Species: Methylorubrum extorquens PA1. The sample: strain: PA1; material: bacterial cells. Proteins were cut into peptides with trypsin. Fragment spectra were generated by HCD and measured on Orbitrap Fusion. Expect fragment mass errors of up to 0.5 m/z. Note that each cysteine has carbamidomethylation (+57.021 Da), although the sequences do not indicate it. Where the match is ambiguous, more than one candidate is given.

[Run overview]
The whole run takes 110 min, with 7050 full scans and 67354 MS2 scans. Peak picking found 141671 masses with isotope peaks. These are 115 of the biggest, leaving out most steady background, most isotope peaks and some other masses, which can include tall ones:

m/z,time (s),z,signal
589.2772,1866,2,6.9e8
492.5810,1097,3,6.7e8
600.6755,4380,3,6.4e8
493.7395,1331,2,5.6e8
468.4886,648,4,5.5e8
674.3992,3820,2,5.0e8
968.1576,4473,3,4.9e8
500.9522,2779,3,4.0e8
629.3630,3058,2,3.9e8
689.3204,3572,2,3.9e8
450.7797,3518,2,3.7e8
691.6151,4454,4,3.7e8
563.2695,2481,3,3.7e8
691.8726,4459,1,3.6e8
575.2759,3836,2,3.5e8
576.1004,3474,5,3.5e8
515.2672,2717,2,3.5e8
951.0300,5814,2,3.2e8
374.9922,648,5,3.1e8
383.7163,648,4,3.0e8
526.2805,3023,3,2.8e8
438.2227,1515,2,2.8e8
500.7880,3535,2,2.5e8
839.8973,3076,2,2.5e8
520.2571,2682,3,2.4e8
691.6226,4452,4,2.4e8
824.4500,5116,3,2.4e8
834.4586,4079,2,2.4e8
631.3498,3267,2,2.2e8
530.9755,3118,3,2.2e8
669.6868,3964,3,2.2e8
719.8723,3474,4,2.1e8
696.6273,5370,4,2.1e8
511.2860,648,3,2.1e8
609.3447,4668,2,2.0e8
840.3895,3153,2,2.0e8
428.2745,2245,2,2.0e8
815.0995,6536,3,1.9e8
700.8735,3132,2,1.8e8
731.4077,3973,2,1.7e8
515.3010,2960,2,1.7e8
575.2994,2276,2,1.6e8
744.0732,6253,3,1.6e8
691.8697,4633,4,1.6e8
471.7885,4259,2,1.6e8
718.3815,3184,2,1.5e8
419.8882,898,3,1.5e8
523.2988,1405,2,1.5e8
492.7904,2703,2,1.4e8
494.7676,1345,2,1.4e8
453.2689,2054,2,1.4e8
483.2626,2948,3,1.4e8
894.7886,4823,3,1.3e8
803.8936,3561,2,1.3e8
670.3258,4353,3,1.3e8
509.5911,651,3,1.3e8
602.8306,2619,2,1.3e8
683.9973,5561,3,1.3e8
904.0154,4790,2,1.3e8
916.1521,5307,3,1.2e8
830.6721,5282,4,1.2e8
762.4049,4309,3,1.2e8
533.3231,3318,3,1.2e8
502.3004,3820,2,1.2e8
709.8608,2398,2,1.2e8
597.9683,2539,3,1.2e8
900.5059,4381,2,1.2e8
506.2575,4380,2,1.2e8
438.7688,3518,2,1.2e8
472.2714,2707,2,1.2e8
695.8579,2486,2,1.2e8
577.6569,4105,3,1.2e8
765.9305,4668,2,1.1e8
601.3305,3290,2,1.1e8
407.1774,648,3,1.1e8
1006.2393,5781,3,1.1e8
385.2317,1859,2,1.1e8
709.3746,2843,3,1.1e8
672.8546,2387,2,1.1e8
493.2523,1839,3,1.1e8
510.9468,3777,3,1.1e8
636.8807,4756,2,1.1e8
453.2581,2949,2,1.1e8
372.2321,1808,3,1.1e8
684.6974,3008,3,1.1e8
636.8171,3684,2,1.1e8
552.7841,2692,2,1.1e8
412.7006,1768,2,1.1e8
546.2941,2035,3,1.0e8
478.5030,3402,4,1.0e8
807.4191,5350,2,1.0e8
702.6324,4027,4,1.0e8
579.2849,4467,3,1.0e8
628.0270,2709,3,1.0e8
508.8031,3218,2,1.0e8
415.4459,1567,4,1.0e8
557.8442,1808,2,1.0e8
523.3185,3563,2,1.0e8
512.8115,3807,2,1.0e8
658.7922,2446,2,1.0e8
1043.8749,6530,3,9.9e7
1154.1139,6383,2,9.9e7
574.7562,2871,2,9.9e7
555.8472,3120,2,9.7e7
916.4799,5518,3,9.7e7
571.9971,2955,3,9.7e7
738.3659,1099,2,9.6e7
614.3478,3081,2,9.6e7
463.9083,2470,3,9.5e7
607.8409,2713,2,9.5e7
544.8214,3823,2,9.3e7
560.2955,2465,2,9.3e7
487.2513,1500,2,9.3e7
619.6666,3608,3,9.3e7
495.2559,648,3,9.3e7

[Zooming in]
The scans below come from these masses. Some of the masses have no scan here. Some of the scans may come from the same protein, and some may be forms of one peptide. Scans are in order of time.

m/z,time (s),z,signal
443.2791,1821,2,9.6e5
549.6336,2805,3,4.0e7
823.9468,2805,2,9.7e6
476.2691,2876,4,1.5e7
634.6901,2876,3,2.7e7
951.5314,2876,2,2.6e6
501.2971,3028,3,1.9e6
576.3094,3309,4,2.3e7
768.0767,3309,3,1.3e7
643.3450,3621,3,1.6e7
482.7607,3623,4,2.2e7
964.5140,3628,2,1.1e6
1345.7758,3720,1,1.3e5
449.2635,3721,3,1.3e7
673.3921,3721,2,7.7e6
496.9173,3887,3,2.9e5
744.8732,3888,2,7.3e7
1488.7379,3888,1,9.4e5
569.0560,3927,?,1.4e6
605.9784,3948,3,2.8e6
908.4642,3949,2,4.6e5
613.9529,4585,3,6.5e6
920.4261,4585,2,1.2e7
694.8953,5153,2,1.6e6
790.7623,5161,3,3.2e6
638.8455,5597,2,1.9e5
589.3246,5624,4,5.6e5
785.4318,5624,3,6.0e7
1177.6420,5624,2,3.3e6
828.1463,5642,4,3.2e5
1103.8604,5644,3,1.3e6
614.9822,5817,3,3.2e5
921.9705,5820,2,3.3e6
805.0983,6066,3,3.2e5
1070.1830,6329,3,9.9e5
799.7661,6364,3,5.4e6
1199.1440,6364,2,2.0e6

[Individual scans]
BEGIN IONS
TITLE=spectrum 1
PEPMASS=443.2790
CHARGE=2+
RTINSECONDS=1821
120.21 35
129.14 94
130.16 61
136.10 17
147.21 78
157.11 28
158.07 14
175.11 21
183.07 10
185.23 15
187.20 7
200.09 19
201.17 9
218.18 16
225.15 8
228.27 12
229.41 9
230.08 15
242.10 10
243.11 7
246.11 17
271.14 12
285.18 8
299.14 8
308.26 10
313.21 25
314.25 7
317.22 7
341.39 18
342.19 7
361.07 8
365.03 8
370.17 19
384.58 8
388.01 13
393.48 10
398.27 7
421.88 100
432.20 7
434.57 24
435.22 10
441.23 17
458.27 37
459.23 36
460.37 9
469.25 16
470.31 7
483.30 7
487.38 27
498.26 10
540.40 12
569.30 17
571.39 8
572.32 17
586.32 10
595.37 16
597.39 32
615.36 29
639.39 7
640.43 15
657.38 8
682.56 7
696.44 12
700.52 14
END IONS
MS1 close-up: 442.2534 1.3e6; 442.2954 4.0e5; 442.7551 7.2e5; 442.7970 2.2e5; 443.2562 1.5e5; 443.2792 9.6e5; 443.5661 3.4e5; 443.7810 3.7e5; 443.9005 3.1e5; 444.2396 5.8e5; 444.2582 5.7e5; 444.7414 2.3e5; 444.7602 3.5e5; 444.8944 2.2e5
Assigned peaks: y1 +K = 147.21, y2 +V = 246.11, y3 +A = 317.22, y5 +VA = 487.38, y6 +K = 615.36, y6²⁺ = 308.26, y8²⁺ +GL = 393.48, b3 +[+43.0058]-GGL = 271.14, b5 +KV = 498.26, b6 +A = 569.30, b6²⁺ = 285.18, b7 +A = 640.43, y1-H2O = 129.14, y3-H2O = 299.14
Best hit: [+43.0058]-GGLKVAAVK - 90%

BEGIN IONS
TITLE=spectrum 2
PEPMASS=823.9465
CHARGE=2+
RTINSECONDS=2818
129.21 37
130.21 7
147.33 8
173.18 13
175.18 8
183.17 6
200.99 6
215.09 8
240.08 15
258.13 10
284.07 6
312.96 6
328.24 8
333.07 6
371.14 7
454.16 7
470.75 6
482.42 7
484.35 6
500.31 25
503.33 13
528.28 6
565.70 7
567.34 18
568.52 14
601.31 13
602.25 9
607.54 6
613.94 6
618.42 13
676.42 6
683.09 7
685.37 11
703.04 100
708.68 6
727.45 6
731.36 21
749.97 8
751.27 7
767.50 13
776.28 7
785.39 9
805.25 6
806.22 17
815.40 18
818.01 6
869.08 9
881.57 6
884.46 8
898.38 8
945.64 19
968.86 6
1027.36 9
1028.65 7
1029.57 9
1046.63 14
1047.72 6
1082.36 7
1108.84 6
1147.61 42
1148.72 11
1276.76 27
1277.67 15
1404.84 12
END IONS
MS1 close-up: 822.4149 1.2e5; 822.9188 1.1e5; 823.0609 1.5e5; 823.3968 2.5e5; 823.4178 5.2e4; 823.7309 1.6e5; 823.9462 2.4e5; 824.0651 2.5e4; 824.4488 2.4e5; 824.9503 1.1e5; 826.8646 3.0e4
Assigned peaks: y1 +K = 147.33, y3 +GE = 333.07, y5 +GL = 503.33, y6 +D = 618.42, y7 +I = 731.36, y9 +TI = 945.64, y10 +T = 1046.63, y11 +T = 1147.61, y12 +E = 1276.76, y13 +K = 1404.84, y13²⁺ = 703.04, y14²⁺ +E = 767.50, b3 +IEK = 371.14, b4 +E = 500.31, b5 +T = 601.31, b9 = 1029.57, y1-H2O = 129.21, y2-H2O = 258.13, y10-H2O = 1028.65, b4-H2O = 482.42, b6-NH3 = 685.37, b7-H2O = 785.39, b8-H2O = 898.38, a2 = 215.09, y10+i = 1047.72, y11+i = 1148.72, y12+i = 1277.67
Best hit: IEKETTTIIDGLGEK - 99%

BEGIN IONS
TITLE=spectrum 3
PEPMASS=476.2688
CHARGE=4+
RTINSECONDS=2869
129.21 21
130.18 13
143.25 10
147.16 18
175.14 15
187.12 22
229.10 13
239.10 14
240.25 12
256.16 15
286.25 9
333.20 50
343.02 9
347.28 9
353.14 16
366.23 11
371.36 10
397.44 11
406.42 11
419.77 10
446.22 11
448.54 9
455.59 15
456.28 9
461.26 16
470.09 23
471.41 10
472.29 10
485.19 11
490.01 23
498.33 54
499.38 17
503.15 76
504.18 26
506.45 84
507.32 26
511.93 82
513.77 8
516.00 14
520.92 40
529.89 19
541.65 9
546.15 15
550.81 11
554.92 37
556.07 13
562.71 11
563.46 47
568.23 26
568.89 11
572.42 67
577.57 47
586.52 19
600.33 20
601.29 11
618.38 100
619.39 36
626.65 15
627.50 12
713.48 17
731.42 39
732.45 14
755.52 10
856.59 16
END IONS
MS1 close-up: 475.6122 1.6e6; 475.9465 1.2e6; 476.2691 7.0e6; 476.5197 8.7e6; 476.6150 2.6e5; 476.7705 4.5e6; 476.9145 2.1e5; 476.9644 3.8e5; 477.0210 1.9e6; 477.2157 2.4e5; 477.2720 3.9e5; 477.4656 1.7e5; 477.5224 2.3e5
Against scan 2, this peptide measures about 255.17 Da heavier. The peaks in common include that scan's y1, y3, y5, y6 and y7. Moved by the same mass: that scan's b4 to 755.52 (b6 here), b5 to 856.59 (b7 here).
Assigned peaks: y1 +K = 147.16, y3 +GE = 333.20, y4 +L = 446.22, y5 +G = 503.15, y6 +D = 618.38, y7 +I = 731.42, y7²⁺ = 366.23, y14³⁺ = 511.93, b2 +VR = 256.16, b4 +IE = 498.33, b6 +KE = 755.52, b7 +T = 856.59, b9²⁺ +TT = 529.89, b10²⁺ +I = 586.52, y6-H2O = 600.33, b9-H2O²⁺ = 520.92, b10-H2O²⁺ = 577.57, b4+i = 499.38, y5+i = 504.18, y6+i = 619.39, y7+i = 732.45
Best hit: VRIEKETTTIIDGLGEK - 99%

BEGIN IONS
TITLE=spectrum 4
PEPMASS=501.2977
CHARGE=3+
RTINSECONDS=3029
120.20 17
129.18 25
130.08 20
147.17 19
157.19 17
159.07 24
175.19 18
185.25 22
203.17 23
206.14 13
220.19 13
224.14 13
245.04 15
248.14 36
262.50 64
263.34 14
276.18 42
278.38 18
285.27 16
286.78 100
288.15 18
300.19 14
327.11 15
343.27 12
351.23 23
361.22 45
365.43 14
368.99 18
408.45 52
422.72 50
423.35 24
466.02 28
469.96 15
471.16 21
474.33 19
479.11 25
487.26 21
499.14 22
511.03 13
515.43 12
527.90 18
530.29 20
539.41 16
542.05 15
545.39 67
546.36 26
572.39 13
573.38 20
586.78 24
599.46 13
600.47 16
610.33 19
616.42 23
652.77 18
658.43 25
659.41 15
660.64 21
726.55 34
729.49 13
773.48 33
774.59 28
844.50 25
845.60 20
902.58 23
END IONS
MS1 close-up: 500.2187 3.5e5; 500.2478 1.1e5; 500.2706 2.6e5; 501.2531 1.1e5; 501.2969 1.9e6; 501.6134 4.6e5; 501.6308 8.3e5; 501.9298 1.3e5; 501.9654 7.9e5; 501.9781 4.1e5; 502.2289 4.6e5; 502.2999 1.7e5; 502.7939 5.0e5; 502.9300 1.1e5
Assigned peaks: y1 +K = 147.17, y2 +T = 248.14, y3 +L = 361.22, y4 +I = 474.33, y5 +A = 545.39, y6 +I = 658.43, y7 +D = 773.48, y8 +E = 902.58, b2 +RK = 285.27, b4 +AM = 487.26, b6 +LE = 729.49, b6²⁺ = 365.43, b7 +D = 844.50, b7²⁺ = 422.72, y3-H2O = 343.27, a5 = 572.39, a1 or y1-H2O = 129.18, b5 or y11-H2O²⁺ = 600.47, y5+i = 546.36
Best hit: RKAMLEDIAILTK - 99%

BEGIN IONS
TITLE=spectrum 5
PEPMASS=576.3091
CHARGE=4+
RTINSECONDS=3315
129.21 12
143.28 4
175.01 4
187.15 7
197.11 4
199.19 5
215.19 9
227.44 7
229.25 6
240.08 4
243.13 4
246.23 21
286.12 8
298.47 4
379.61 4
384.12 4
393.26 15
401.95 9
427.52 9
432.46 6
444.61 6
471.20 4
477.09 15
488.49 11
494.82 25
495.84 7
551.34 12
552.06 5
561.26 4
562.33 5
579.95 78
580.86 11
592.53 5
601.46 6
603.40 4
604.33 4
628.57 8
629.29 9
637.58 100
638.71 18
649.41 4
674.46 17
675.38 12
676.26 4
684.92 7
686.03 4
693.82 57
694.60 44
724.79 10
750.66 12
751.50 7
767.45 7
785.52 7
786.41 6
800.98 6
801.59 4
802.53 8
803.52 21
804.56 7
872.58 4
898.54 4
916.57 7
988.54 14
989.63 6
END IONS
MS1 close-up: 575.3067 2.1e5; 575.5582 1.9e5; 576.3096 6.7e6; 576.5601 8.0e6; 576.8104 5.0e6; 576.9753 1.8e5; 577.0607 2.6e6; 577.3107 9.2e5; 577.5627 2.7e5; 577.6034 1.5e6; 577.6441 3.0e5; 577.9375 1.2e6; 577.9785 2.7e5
Assigned peaks: y2 +AR = 246.23, y4 +IE = 488.49, y5 +D = 603.40, y6 +A = 674.46, y7 +K = 802.53, y7²⁺ = 401.95, y9 +GE = 988.54, y10²⁺ +L = 551.34, y11²⁺ +G = 579.95, y12²⁺ +D = 637.58, y13²⁺ +I = 693.82, y14²⁺ +I = 750.66, y15²⁺ +T = 800.98, b2 +IE = 243.13, b7 = 803.52, b8 +I = 916.57, y2-NH3 = 229.25, b8-H2O = 898.54, a2 = 215.19, y9²⁺ or y14-H2O³⁺ = 494.82, b7+i = 804.56, y9+i = 989.63
Best hit: IEKETTTIIDGLGEKADIEAR - 99%

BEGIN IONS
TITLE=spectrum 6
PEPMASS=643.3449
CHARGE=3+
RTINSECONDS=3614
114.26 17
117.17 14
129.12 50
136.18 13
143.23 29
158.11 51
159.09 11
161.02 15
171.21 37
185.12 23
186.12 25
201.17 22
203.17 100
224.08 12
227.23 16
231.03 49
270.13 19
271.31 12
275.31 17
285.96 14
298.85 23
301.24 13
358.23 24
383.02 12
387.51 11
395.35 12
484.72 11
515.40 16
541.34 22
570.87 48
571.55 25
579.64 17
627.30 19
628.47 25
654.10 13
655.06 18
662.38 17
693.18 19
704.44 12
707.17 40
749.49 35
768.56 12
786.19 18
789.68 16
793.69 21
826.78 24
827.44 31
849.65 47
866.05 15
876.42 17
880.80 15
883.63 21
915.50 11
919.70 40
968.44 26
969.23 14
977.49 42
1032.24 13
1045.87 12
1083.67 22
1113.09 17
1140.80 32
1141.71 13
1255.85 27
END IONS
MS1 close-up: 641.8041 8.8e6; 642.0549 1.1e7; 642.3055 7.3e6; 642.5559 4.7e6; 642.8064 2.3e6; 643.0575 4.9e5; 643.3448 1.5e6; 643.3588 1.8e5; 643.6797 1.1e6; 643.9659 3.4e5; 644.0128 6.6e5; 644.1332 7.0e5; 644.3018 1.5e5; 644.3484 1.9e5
Assigned peaks: y2 +KK = 275.31, y4 +HE = 541.34, y7 +ILI = 880.80, y9 +PY = 1140.80, y9²⁺ = 570.87, y10 +D = 1255.85, y10²⁺ = 628.47, y11²⁺ +E = 693.18, y12²⁺ +L = 749.49, y14²⁺ +AE = 849.65, b2 +MV = 231.03, b14²⁺ = 827.44, y1-H2O = 129.12, a2 = 203.17, imm. Y = 136.18, y9+i = 1141.71
Best hit: MVAELEDPYILIHEKK - 99%

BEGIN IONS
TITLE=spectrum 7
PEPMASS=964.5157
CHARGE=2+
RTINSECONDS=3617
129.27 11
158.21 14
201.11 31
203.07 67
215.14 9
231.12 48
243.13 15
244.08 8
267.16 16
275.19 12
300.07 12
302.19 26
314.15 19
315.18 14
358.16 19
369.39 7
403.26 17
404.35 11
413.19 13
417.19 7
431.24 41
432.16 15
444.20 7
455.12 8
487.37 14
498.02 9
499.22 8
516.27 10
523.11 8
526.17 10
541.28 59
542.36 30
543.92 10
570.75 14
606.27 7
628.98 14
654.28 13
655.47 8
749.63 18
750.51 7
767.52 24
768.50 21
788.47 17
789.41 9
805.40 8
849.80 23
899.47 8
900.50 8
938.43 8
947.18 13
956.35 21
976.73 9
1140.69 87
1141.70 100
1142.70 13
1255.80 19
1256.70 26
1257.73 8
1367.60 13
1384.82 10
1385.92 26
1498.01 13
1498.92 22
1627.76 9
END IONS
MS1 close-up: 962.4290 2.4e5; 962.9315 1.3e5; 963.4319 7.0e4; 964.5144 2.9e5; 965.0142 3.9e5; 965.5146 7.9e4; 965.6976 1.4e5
Same neutral mass as scan 6, at another charge and at about the same time. Recurring here: scan 6's b2, y2, y4, y9, y10, y12²⁺ and y14²⁺.
Assigned peaks: y2 +KK = 275.19, y4 +HE = 541.28, y6 +LI = 767.52, y9 +PYI = 1140.69, y10 +D = 1255.80, y11 +E = 1384.82, y12 +L = 1498.01, y12²⁺ = 749.63, y14²⁺ +AE = 849.80, b2 +MV = 231.12, b3 +A = 302.19, b4 +E = 431.24, b7 +LED = 788.47, b4-H2O = 413.19, b5-H2O = 526.17, b11-H2O = 1256.70, a2 = 203.07, a4 = 403.26, a5 = 516.27, b4+i = 432.16, b7+i = 789.41, b11-H2O+i = 1257.73
Best hit: MVAELEDPYILIHEKK - 99%

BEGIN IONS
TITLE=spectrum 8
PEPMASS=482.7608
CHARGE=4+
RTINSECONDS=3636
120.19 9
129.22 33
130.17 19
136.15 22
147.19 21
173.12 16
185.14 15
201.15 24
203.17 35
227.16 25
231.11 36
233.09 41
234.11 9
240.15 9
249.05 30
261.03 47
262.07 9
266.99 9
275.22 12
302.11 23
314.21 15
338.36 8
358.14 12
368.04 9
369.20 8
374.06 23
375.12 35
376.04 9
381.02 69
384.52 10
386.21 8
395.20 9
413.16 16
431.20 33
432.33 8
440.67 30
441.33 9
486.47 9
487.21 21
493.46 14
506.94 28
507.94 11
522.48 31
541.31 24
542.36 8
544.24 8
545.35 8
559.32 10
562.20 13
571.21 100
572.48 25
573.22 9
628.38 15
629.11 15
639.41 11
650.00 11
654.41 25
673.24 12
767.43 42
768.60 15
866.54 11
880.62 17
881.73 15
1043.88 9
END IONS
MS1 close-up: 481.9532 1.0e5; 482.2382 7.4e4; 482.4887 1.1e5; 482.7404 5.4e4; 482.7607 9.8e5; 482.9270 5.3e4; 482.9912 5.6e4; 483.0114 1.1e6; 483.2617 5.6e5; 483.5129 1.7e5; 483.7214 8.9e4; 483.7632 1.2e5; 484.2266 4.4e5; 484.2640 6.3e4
Same neutral mass as scan 6, at another charge and at about the same time. Shared peaks include that scan's b2, y2, y4, y7, y9²⁺ and y10²⁺.
Assigned peaks: y1 +K = 147.19, y2 +K = 275.22, y4 +HE = 541.31, y5 +I = 654.41, y6 +L = 767.43, y7 +I = 880.62, y8²⁺ +Y = 522.48, y9²⁺ +P = 571.21, y9³⁺ = 381.02, y10²⁺ +D = 628.38, b2 +MV = 231.11, b3 +A = 302.11, b4 +E = 431.20, b5 +L = 544.24, b6 +E = 673.24, y3-H2O = 386.21, b4-H2O = 413.16, b10-H2O²⁺ = 572.48, a2 = 203.17, imm. Y = 136.15, b4+i = 432.33, y4+i = 542.36, y6+i = 768.60
Best hit: MVAELEDPYILIHEKK - 99%

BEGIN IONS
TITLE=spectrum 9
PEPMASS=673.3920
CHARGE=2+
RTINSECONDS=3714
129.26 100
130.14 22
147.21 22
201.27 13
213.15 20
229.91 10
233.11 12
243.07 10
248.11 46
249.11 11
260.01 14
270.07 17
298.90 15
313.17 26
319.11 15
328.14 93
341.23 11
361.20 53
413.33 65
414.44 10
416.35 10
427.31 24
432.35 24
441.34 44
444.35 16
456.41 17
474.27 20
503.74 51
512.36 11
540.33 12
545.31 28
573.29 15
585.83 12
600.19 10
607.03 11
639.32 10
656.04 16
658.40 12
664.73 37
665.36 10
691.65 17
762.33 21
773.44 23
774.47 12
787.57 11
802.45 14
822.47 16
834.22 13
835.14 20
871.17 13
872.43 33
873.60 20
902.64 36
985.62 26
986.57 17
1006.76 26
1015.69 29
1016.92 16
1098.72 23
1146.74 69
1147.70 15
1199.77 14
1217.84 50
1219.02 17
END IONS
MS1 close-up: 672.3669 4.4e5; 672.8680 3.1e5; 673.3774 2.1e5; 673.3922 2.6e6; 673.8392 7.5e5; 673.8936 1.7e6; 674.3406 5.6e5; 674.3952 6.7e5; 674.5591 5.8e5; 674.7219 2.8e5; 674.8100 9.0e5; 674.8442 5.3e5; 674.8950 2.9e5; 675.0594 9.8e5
Against scan 4, this peptide measures about 156.10 Da lighter. Shared peaks include that scan's y1, y2, y3, y4, y6, y7 and y8. Shifted by that mass: that scan's b6 to 573.29 (b5 here).
Assigned peaks: y1 +K = 147.21, y2 +T = 248.11, y3 +L = 361.20, y4 +I = 474.27, y6 +IA = 658.40, y7 +D = 773.44, y8 +E = 902.64, y9 +L = 1015.69, y10 +M = 1146.74, y11 +A = 1217.84, b4 = 444.35, b5 +E = 573.29, b8 +DIA = 872.43, b9 +I = 985.62, b10 +L = 1098.72, b11 +T = 1199.77, y1-H2O = 129.26, y4-H2O = 456.41, b3-H2O = 313.17, b4-NH3 = 427.31, a4 = 416.35, y5 or a5 = 545.31, p-H2O²⁺ = 664.73, y7+i = 774.47, b8+i = 873.60, b9+i = 986.57, y10+i = 1147.70, y11+i = 1219.02
Best hit: KAMLEDIAILTK - 99%

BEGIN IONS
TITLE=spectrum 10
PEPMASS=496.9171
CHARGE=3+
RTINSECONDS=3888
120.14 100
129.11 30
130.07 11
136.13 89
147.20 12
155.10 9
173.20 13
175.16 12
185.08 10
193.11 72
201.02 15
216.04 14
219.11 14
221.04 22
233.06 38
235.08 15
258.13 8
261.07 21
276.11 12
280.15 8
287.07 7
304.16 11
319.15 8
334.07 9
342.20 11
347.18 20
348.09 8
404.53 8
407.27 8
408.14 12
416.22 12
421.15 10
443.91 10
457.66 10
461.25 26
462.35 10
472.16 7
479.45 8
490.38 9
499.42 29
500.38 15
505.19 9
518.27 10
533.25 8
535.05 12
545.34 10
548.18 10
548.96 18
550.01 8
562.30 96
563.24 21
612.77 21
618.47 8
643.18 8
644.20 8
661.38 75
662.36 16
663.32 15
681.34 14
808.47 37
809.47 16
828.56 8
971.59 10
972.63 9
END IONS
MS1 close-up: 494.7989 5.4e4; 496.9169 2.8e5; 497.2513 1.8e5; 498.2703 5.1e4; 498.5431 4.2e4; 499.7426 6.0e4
Assigned peaks: y1 +K = 147.20, y2 +E = 276.11, y3 +A = 347.18, y4 +N = 461.25, y5 +T = 562.30, y6 +V = 661.38, y7 +F = 808.47, y7²⁺ = 404.53, y8 +Y = 971.59, y9²⁺ +P = 535.05, b2 +GY = 221.04, b4 +LS = 421.15, b5 +P = 518.27, b6 +Y = 681.34, b7 +F = 828.56, y1-H2O = 129.11, y2-H2O = 258.13, a2 = 193.11, imm. F = 120.14, imm. Y = 136.13, y4+i = 462.35, y5+i = 563.24, y6+i = 662.36, y7+i = 809.47
Best hit: GYLSPYFVTNAEK - 99%

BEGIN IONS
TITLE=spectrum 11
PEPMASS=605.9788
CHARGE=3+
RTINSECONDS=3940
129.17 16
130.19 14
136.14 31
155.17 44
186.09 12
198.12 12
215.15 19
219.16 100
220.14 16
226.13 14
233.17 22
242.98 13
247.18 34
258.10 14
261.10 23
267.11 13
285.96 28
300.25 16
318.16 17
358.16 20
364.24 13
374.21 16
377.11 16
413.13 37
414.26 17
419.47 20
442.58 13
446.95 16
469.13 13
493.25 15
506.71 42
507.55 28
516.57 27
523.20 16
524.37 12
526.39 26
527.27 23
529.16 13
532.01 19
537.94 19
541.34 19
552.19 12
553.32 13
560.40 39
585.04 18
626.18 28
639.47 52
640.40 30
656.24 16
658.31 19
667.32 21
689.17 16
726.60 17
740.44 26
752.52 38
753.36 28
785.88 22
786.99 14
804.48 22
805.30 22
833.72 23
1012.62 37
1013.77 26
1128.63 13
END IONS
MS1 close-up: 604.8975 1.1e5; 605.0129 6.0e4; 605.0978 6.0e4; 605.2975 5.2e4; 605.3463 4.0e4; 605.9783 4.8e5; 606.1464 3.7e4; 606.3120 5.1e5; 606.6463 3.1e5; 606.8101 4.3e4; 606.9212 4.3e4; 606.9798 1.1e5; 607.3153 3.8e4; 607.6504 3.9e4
Assigned peaks: y3 +HEK = 413.13, y4 +I = 526.39, y5 +L = 639.47, y6 +I = 752.52, y8 +PY = 1012.62, y8²⁺ = 506.71, b2 +M[+15.9949]V = 247.18, b3 +A = 318.16, b5 +EL = 560.40, b7 +ED = 804.48, y1-H2O = 129.17, b3-H2O = 300.25, a2 = 219.16, imm. Y = 136.14, y8+i = 1013.77
Best hit: M[+15.9949]VAELEDPYILIHEK - 99%

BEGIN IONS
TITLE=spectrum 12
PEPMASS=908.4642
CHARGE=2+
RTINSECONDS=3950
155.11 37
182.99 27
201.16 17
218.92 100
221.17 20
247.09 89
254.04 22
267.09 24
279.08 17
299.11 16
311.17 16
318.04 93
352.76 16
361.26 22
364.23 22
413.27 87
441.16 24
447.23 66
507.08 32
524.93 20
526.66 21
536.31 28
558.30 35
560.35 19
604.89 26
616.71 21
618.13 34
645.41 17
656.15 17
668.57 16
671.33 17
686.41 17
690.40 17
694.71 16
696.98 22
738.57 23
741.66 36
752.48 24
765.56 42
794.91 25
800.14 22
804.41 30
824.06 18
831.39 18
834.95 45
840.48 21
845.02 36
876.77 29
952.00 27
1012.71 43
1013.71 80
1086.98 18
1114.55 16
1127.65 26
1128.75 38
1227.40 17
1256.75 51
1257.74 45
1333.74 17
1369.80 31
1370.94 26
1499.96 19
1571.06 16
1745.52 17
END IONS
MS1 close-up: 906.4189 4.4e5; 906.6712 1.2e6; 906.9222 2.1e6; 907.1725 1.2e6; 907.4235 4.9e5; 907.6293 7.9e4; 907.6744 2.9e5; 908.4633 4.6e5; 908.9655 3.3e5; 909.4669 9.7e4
The same neutral mass as scan 11, in a different charge state and at about the same time. Recurring here: that scan's b2, b3, b5, b7, y3, y6, y8 and y8²⁺.
Assigned peaks: y3 +HEK = 413.27, y6 +ILI = 752.48, y8 +PY = 1012.71, y8²⁺ = 507.08, y9 +D = 1127.65, y10 +E = 1256.75, y11 +L = 1369.80, y14²⁺ +VAE = 834.95, b2 +M[+15.9949]V = 247.09, b3 +A = 318.04, b4 +E = 447.23, b5 +L = 560.35, b7 +ED = 804.41, b6-H2O = 671.33, y10+i = 1257.74, y11+i = 1370.94
Best hit: M[+15.9949]VAELEDPYILIHEK - 99%

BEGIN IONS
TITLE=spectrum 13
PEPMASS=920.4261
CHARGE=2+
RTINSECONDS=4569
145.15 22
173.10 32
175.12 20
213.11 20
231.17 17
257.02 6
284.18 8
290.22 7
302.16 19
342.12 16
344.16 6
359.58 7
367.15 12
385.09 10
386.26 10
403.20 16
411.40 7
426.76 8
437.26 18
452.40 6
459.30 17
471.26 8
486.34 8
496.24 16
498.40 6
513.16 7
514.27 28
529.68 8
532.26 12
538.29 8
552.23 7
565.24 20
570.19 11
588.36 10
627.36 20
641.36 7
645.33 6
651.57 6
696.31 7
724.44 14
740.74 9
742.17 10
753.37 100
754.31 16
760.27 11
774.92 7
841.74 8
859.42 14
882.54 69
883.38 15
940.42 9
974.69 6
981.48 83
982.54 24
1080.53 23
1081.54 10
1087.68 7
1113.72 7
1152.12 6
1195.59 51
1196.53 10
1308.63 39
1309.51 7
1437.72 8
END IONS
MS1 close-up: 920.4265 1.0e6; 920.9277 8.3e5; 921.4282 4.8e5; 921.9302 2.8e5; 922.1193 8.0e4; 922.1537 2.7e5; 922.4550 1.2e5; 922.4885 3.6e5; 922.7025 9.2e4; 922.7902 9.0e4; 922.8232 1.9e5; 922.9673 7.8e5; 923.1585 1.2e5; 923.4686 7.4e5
Assigned peaks: y1 +R = 175.12, y2 +D = 290.22, y3 +F = 437.26, y4 +Q = 565.24, y5 +M = 696.31, y6 +G = 753.37, y7 +E = 882.54, y8 +V = 981.48, y9 +V = 1080.53, y10 +D = 1195.59, y11 +L = 1308.63, y12 +E = 1437.72, b2 +TA = 173.10, b3 +E = 302.16, b4 +T = 403.20, b5 +E = 532.26, b6 +L = 645.33, b7 +D = 760.27, b8 +V = 859.42, b10 +VE = 1087.68, b3-H2O = 284.18, b4-H2O = 385.09, b5-H2O = 514.27, b6-H2O = 627.36, b9-H2O = 940.42, a2 = 145.15, y6+i = 754.31, y7+i = 883.38, y8+i = 982.54, y9+i = 1081.54, y10+i = 1196.53, y11+i = 1309.51
Best hit: TAETELDVVEGMQFDR - 99%

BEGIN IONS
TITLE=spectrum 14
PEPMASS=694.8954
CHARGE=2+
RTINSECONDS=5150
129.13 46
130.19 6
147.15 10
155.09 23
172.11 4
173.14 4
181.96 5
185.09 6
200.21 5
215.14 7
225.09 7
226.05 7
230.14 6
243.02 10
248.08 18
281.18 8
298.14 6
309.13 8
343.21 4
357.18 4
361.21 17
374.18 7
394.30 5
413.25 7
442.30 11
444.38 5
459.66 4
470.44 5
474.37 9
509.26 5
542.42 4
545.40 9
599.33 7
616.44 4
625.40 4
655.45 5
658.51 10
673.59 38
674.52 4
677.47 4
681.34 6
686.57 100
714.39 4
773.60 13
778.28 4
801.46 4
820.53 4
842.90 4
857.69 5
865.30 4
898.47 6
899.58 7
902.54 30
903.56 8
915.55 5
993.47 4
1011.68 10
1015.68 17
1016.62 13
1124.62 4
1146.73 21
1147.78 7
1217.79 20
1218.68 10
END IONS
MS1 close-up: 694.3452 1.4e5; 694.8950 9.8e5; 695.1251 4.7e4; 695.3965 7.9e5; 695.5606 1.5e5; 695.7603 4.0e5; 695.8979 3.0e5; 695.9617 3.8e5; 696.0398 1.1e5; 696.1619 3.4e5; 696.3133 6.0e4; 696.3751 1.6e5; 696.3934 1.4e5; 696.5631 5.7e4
Relative to scan 9, this peptide measures about 43.01 Da heavier. Recurring here: scan 9's y3, y4, y6, y7, y8, y9, y10 and y11. Moved by the same mass: scan 9's b5 to 616.44, b8 to 915.55.
Assigned peaks: y1 +K = 147.15, y2 +T = 248.08, y3 +L = 361.21, y4 +I = 474.37, y5 +A = 545.40, y6 +I = 658.51, y7 +D = 773.60, y8 +E = 902.54, y9 +L = 1015.68, y10 +M = 1146.73, y11 +A = 1217.79, b1 +[+43.0058]-K = 172.11, b2 +A = 243.02, b3 +M = 374.18, b5 +LE = 616.44, b8 +DIA = 915.55, y1-H2O = 129.13, y2-H2O = 230.14, y3-H2O = 343.21, b2-H2O = 225.09, b3-NH3 = 357.18, b5-NH3 = 599.33, b6-NH3 = 714.39, b8-NH3 = 898.47, b9-NH3 = 1011.68, b10-NH3 = 1124.62, a2 = 215.14, y8+i = 903.56, y9+i = 1016.62, y10+i = 1147.78, y11+i = 1218.68
Best hit: [+43.0058]-KAMLEDIAILTK - 90%

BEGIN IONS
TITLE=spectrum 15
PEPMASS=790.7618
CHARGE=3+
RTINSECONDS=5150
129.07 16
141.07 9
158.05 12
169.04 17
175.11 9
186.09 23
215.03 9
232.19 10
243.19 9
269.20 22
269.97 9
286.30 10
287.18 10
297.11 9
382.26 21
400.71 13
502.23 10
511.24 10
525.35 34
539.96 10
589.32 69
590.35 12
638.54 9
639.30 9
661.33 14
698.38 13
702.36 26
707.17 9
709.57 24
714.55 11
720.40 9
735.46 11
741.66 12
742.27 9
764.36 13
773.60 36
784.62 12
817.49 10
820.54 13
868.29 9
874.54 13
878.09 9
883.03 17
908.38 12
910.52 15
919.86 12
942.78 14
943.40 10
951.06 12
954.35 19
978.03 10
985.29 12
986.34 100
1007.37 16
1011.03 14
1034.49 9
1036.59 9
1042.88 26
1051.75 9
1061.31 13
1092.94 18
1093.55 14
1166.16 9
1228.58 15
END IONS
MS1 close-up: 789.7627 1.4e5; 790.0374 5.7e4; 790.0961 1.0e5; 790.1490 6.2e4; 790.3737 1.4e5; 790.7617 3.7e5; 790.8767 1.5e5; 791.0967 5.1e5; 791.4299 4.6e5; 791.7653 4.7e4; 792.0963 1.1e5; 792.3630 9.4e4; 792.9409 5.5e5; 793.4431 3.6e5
Assigned peaks: y1 +R = 175.11, y2 +G = 232.19, y5 +PM[+15.9949]L = 589.32, y6 +L = 702.36, y7 +A = 773.60, y11 = 1228.58, y13²⁺ +IK = 735.46, y14²⁺ +G = 764.36, y15²⁺ +L = 820.54, y16²⁺ +D = 878.09, y17²⁺ +E = 942.78, y19²⁺ +IS = 1042.88, y20²⁺ +T = 1093.55, b2 +GQ = 186.09, b3 +T = 287.18, b2-NH3 = 169.04, b3-H2O = 269.20, b4-H2O = 382.26, b20-H2O²⁺ = 1061.31, a2 or y1-NH3 = 158.05, y18²⁺ or y9 = 986.34, y5+i = 590.35
Best hit: GQTISEDLGIKLENVALPM[+15.9949]LGR - 99%

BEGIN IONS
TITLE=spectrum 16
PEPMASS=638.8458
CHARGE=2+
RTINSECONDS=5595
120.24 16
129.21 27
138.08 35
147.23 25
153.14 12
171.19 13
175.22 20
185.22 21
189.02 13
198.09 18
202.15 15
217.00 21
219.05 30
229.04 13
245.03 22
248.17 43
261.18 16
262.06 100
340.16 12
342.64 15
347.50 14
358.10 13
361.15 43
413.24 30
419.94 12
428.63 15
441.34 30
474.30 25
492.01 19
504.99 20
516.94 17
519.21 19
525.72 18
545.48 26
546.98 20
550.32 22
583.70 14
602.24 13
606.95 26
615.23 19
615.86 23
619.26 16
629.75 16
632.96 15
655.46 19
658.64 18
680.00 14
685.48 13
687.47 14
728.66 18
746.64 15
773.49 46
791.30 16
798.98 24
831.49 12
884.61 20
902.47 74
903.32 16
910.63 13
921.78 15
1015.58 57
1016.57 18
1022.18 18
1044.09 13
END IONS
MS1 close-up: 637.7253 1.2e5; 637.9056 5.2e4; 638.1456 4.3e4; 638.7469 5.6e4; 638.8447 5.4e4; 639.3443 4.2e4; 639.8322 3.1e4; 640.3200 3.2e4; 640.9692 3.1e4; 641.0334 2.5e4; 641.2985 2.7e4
Relative to scan 14, the neutral mass is about 112.10 Da lighter. Shared peaks include that scan's y1, y2, y3, y4, y5, y7, y8 and y9. Shifted by that mass: that scan's b3 to 262.06 (b2 here).
Assigned peaks: y1 +K = 147.23, y2 +T = 248.17, y3 +L = 361.15, y4 +I = 474.30, y5 +A = 545.48, y7 +DI = 773.49, y8 +E = 902.47, y9 +L = 1015.58, b2 +[+43.0058]-AM[+15.9949] = 262.06, b5 +LED = 619.26, p-H2O²⁺ = 629.75, y8+i = 903.32, y9+i = 1016.57
Best hit: [+43.0058]-AM[+15.9949]LEDIAILTK - 75%

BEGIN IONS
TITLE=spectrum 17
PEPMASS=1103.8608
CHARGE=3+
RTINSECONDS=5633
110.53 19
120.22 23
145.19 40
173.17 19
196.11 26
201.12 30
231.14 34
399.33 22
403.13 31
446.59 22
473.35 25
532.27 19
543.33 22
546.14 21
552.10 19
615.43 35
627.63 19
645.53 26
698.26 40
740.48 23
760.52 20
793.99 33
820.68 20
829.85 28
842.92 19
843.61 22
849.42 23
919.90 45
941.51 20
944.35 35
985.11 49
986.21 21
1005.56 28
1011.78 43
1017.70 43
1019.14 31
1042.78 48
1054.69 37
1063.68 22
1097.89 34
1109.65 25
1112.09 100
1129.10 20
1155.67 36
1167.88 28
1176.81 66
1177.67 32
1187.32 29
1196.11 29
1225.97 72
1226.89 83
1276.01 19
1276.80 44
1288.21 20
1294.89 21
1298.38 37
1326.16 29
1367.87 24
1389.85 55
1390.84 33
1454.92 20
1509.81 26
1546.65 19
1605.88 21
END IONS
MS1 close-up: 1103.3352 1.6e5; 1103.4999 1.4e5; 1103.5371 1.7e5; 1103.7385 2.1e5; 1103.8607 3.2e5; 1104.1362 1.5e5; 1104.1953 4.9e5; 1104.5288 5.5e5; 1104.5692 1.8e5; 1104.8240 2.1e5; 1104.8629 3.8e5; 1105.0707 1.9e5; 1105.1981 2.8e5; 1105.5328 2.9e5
Compared with scan 13, the neutral mass is about 1469.72 Da heavier. Recurring here: scan 13's b2, b4, b5, b6 and b7.
Assigned peaks: y4²⁺ = 231.14, y10 = 1155.67, y19²⁺ = 1112.09, y20²⁺ +E = 1176.81, y21²⁺ +V = 1225.97, y22²⁺ +V = 1276.01, y24²⁺ +LD = 1389.85, b2 +TA = 173.17, b4 +ET = 403.13, b5 +E = 532.27, b6 +L = 645.53, b7 +D = 760.52, a2 = 145.19, p-H2O³⁺ = 1097.89, imm. F = 120.22
Best hit: TAETELDVVEGMQFDRGYLSPYFVTNAEK - 90%

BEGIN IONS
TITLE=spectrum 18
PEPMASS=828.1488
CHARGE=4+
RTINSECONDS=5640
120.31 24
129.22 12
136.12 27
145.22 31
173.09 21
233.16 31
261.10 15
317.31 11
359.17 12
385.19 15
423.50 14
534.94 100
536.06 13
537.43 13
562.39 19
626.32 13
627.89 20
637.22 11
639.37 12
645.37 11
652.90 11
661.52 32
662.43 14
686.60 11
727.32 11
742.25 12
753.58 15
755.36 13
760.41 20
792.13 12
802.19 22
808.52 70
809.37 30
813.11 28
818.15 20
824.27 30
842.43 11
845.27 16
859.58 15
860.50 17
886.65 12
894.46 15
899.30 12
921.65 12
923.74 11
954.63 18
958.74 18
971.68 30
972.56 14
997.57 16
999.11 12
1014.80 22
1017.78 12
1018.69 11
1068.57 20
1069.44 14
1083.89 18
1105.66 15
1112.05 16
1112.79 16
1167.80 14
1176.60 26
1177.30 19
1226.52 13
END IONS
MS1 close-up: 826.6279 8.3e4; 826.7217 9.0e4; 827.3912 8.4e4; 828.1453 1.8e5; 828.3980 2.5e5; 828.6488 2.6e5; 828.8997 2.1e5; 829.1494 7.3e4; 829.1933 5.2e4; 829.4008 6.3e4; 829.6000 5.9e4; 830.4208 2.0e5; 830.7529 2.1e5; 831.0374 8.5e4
Same neutral mass as scan 17, in a different charge state and at about the same time. Recurring here: that scan's b2, b6, b7, y19²⁺ and y20²⁺.
Assigned peaks: y5 = 562.39, y6 +V = 661.52, y7 +F = 808.52, y8 +Y = 971.68, y9 +P = 1068.57, y9²⁺ = 534.94, y18²⁺ = 1083.89, y19²⁺ +G = 1112.05, y20²⁺ +E = 1176.60, y21²⁺ +V = 1226.52, y21³⁺ = 818.15, b2 +TA = 173.09, b6 = 645.37, b7 +D = 760.41, b8 +V = 859.58, b9 +V = 958.74, y1-H2O = 129.22, b4-H2O = 385.19, a2 = 145.22, imm. F = 120.31, imm. Y = 136.12, y6+i = 662.43, y7+i = 809.37, y8+i = 972.56, y9+i = 1069.44
Best hit: TAETELDVVEGMQFDRGYLSPYFVTNAEK - 90%

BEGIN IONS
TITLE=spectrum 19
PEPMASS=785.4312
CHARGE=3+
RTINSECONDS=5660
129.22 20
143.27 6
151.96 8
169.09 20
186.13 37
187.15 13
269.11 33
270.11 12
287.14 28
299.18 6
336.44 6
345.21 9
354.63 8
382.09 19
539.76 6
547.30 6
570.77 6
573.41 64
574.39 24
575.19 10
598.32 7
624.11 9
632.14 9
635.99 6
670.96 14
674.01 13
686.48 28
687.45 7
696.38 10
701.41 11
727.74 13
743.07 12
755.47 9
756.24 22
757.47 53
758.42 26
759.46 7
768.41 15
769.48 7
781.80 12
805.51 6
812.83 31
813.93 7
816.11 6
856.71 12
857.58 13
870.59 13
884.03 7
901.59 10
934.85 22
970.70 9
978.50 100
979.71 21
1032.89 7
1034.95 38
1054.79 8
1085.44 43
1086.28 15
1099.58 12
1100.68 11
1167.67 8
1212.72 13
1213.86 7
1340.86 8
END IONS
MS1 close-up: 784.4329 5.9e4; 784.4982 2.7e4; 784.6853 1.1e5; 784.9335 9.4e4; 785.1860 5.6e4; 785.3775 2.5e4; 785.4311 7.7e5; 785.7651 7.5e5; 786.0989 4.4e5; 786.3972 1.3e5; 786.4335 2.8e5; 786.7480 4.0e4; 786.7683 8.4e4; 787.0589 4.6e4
Against scan 15, this peptide measures about 15.99 Da lighter. Shared peaks include that scan's b2 and b3. Shifted by that mass, divided by the ion's charge: scan 15's y5 to 573.41, y6 to 686.48, y7 to 757.47, y11 to 1212.72, y13²⁺ to 727.74.
Assigned peaks: y3 +LGR = 345.21, y5 +PM = 573.41, y6 +L = 686.48, y7 +A = 757.47, y9 +NV = 970.70, y10 +E = 1099.58, y11 +L = 1212.72, y12 +K = 1340.86, y12²⁺ = 670.96, y13²⁺ +I = 727.74, y14²⁺ +G = 756.24, y15²⁺ +L = 812.83, y17²⁺ +ED = 934.85, y18²⁺ +S = 978.50, y19²⁺ +I = 1034.95, y20²⁺ +T = 1085.44, b2 +GQ = 186.13, b3 +T = 287.14, b9 = 901.59, b2-NH3 = 169.09, b3-H2O = 269.11, y5+i = 574.39, y6+i = 687.45, y7+i = 758.42, y10+i = 1100.68, y11+i = 1213.86
Best hit: GQTISEDLGIKLENVALPMLGR - 99%

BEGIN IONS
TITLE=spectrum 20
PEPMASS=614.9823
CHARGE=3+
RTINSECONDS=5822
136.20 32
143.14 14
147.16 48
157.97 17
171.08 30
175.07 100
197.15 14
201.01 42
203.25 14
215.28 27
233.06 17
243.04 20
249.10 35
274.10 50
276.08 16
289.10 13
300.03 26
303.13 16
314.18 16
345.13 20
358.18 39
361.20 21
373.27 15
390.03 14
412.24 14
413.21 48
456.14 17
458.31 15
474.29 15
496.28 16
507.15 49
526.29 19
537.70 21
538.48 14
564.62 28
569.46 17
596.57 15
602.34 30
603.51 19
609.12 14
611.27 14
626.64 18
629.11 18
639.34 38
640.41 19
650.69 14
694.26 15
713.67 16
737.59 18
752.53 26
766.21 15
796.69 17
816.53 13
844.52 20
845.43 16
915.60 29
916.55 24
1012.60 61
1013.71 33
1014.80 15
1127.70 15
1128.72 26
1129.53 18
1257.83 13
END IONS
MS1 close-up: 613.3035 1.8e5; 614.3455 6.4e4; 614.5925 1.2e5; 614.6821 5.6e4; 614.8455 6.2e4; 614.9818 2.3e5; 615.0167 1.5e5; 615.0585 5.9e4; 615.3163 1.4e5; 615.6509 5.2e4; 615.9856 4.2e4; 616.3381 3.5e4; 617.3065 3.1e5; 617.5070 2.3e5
Relative to scan 11, the neutral mass is about 27.01 Da heavier. Shared peaks include that scan's y3, y4, y5, y6, y8 and y8²⁺. Shifted by that mass: that scan's b2 to 274.10, b3 to 345.13.
Assigned peaks: y1 +K = 147.16, y2 +E = 276.08, y3 +H = 413.21, y4 +I = 526.29, y5 +L = 639.34, y6 +I = 752.53, y7 +Y = 915.60, y7²⁺ = 458.31, y8 +P = 1012.60, y8²⁺ = 507.15, y9 +D = 1127.70, y9²⁺ = 564.62, y10²⁺ +E = 629.11, b1 +[+43.0058]-M = 175.07, b2 +V = 274.10, b3 +A = 345.13, b4 +E = 474.29, p-H2O³⁺ = 609.12, imm. Y = 136.20, y5+i = 640.41, y8+i = 1013.71
Best hit: [+43.0058]-MVAELEDPYILIHEK - 90%

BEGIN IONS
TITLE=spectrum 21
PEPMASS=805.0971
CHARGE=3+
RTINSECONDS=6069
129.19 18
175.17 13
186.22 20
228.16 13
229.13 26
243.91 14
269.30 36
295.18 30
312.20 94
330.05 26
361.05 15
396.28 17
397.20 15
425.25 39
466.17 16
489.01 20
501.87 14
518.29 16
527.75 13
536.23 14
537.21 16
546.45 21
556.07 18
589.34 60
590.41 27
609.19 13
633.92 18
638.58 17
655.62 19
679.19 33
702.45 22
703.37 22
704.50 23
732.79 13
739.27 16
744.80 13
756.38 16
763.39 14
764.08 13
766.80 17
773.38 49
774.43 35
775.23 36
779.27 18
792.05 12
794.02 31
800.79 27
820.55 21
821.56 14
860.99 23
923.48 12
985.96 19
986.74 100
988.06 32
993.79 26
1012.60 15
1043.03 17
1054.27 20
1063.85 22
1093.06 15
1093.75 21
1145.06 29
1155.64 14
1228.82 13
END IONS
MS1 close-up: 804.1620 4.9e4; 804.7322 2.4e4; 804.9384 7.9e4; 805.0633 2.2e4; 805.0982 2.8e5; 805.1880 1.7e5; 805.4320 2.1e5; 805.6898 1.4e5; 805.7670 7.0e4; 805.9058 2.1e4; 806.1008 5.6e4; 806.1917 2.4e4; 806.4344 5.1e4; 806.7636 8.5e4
Relative to scan 15, this peptide measures about 43.01 Da heavier. Shared peaks include that scan's y5, y6, y7, y11, y14²⁺, y15²⁺, y19²⁺ and y20²⁺. Shifted by that mass: scan 15's b2 to 229.13, b3 to 330.05.
Assigned peaks: y1 +R = 175.17, y5 = 589.34, y5²⁺ = 295.18, y6 +L = 702.45, y7 +A = 773.38, y11 = 1228.82, y12²⁺ +K = 679.19, y14²⁺ +GI = 764.08, y15²⁺ +L = 820.55, y18²⁺ +SED = 985.96, y19²⁺ +I = 1043.03, y20²⁺ +T = 1093.06, b2 +[+43.0058]-GQ = 229.13, b3 +T = 330.05, b3-H2O = 312.20, b4-H2O = 425.25, b7-H2O or y7-NH3 = 756.38, y5+i = 590.41
Best hit: [+43.0058]-GQTISEDLGIKLENVALPM[+15.9949]LGR - 90%

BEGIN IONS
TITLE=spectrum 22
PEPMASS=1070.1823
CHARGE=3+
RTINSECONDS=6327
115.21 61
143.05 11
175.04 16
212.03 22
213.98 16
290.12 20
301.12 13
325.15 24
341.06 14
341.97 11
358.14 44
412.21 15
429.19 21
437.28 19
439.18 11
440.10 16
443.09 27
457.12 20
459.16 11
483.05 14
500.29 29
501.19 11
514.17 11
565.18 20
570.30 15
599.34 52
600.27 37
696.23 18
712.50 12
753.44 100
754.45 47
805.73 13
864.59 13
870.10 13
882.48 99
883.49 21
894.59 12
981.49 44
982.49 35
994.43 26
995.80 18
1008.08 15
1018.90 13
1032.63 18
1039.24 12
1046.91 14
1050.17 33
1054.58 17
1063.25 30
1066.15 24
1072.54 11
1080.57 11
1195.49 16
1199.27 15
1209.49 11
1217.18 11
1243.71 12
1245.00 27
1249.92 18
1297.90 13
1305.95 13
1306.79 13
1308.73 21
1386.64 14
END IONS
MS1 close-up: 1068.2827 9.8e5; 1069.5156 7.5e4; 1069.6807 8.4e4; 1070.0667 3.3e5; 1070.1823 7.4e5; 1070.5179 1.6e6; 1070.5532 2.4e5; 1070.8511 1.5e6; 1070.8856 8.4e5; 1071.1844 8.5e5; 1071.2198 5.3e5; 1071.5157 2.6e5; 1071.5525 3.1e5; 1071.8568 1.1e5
Relative to scan 13, the neutral mass is about 1368.69 Da heavier. Recurring here: scan 13's y3, y5, y6, y7, y8, y9, y10 and y11.
Assigned peaks: y1 +R = 175.04, y2 +D = 290.12, y3 +F = 437.28, y5 +MQ = 696.23, y6 +G = 753.44, y7 +E = 882.48, y8 +V = 981.49, y9 +V = 1080.57, y10 +D = 1195.49, y11 +L = 1308.73, y15²⁺ = 870.10, y23²⁺ = 1305.95, b1 +[+43.0058]-V = 143.05, b5 = 500.29, b6 +V = 599.34, b7 +I = 712.50, b26²⁺ = 1386.64, b9-H2O = 894.59, a1 = 115.21, b5+i = 501.19, y6+i = 754.45, y7+i = 883.49, y8+i = 982.49
Best hit: [+43.0058]-VGNEGVITVEEAKTAETELDVVEGMQFDR - 80%

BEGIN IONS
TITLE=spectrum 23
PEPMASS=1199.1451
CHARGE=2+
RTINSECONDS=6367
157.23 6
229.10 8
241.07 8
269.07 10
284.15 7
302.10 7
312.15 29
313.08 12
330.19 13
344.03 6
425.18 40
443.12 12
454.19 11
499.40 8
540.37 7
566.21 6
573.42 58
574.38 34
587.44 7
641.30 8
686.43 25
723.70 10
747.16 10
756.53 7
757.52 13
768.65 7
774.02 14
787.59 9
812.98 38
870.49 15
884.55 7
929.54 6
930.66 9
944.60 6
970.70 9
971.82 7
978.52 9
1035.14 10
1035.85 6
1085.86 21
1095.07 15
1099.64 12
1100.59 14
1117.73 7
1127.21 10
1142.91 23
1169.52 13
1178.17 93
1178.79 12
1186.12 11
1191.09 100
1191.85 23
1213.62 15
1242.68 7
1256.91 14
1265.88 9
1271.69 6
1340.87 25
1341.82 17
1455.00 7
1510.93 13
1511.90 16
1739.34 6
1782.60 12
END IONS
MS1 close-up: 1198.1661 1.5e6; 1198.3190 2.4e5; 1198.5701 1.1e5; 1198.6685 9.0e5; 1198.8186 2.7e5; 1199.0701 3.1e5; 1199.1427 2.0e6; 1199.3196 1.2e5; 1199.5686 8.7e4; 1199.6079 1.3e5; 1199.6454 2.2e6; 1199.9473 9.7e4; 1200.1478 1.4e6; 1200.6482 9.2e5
Relative to scan 21, the neutral mass is about 15.99 Da lighter. Shared peaks include scan 21's b2 and b3. Moved by the same mass, divided by the ion's charge: scan 21's y5 to 573.42, y6 to 686.43, y7 to 757.52, y15²⁺ to 812.98.
Assigned peaks: y5 = 573.42, y6 +L = 686.43, y7 +A = 757.52, y9 +NV = 970.70, y10 +E = 1099.64, y12 +KL = 1340.87, y14 +GI = 1510.93, y15²⁺ +L = 812.98, b2 +[+43.0058]-GQ = 229.10, b3 +T = 330.19, b4 +I = 443.12, b9 = 944.60, y1-H2O = 157.23, y14-H2O²⁺ = 747.16, b3-H2O = 312.15, b4-H2O = 425.18, b6-H2O = 641.30, b8-NH3 = 870.49, a3 = 302.10, p-NH3²⁺ = 1191.09, y9+i = 971.82, y12+i = 1341.82
Best hit: [+43.0058]-GQTISEDLGIKLENVALPMLGR - 85%

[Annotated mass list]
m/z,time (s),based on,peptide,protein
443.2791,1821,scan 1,[+43.0058]-GGLKVAAVK,groEL
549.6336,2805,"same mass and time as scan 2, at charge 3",IEKETTTIIDGLGEK,groEL
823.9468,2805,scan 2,IEKETTTIIDGLGEK,groEL
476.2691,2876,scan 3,VRIEKETTTIIDGLGEK,groEL
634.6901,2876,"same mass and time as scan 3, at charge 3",VRIEKETTTIIDGLGEK,groEL
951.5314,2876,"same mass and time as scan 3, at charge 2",VRIEKETTTIIDGLGEK,groEL
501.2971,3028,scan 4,RKAMLEDIAILTK,groEL
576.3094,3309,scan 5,IEKETTTIIDGLGEKADIEAR,groEL
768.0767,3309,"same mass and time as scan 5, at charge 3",IEKETTTIIDGLGEKADIEAR,groEL
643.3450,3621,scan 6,MVAELEDPYILIHEKK,groEL
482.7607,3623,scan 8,MVAELEDPYILIHEKK,groEL
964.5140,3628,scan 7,MVAELEDPYILIHEKK,groEL
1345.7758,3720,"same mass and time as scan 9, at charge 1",KAMLEDIAILTK,groEL
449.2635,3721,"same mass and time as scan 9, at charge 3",KAMLEDIAILTK,groEL
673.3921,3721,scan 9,KAMLEDIAILTK,groEL
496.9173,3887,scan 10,GYLSPYFVTNAEK,groEL
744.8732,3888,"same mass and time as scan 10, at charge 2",GYLSPYFVTNAEK,groEL
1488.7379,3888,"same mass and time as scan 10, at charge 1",GYLSPYFVTNAEK,groEL
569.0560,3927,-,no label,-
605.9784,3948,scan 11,M[+15.9949]VAELEDPYILIHEK,groEL
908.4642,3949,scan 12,M[+15.9949]VAELEDPYILIHEK,groEL
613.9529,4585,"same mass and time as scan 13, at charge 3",TAETELDVVEGMQFDR,groEL
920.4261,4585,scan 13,TAETELDVVEGMQFDR,groEL
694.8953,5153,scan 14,[+43.0058]-KAMLEDIAILTK,groEL
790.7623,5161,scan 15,GQTISEDLGIKLENVALPM[+15.9949]LGR,groEL
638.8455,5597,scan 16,[+43.0058]-AM[+15.9949]LEDIAILTK (uncertain),"groEL, if the peptide is right"
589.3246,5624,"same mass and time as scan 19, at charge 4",GQTISEDLGIKLENVALPMLGR,groEL
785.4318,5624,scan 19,GQTISEDLGIKLENVALPMLGR,groEL
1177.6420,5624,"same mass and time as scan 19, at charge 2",GQTISEDLGIKLENVALPMLGR,groEL
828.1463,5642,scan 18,TAETELDVVEGMQFDRGYLSPYFVTNAEK,groEL
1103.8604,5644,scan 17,TAETELDVVEGMQFDRGYLSPYFVTNAEK,groEL
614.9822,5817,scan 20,[+43.0058]-MVAELEDPYILIHEK,groEL
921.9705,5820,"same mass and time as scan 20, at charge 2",[+43.0058]-MVAELEDPYILIHEK,groEL
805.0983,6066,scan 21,[+43.0058]-GQTISEDLGIKLENVALPM[+15.9949]LGR,groEL
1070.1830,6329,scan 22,[+43.0058]-VGNEGVITVEEAKTAETELDVVEGMQFDR (uncertain),"groEL, if the peptide is right"
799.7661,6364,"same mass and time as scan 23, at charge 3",[+43.0058]-GQTISEDLGIKLENVALPMLGR,groEL
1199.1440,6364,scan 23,[+43.0058]-GQTISEDLGIKLENVALPMLGR,groEL

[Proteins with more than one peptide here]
- Scans 1, 2, 3, 4, 5, 6, 7, 8, 9, 10, 11, 12, 13, 14, 15, 17, 18, 19, 20, 21 and 23: 12 peptides of Chaperonin GroEL (groEL, A0A1S1NYT7, Methylorubrum extorquens). These scans cover residues 182-226, 269-277, 285-319 and 323-345 of its 546 residues. Scans 16 and 22 may belong here too.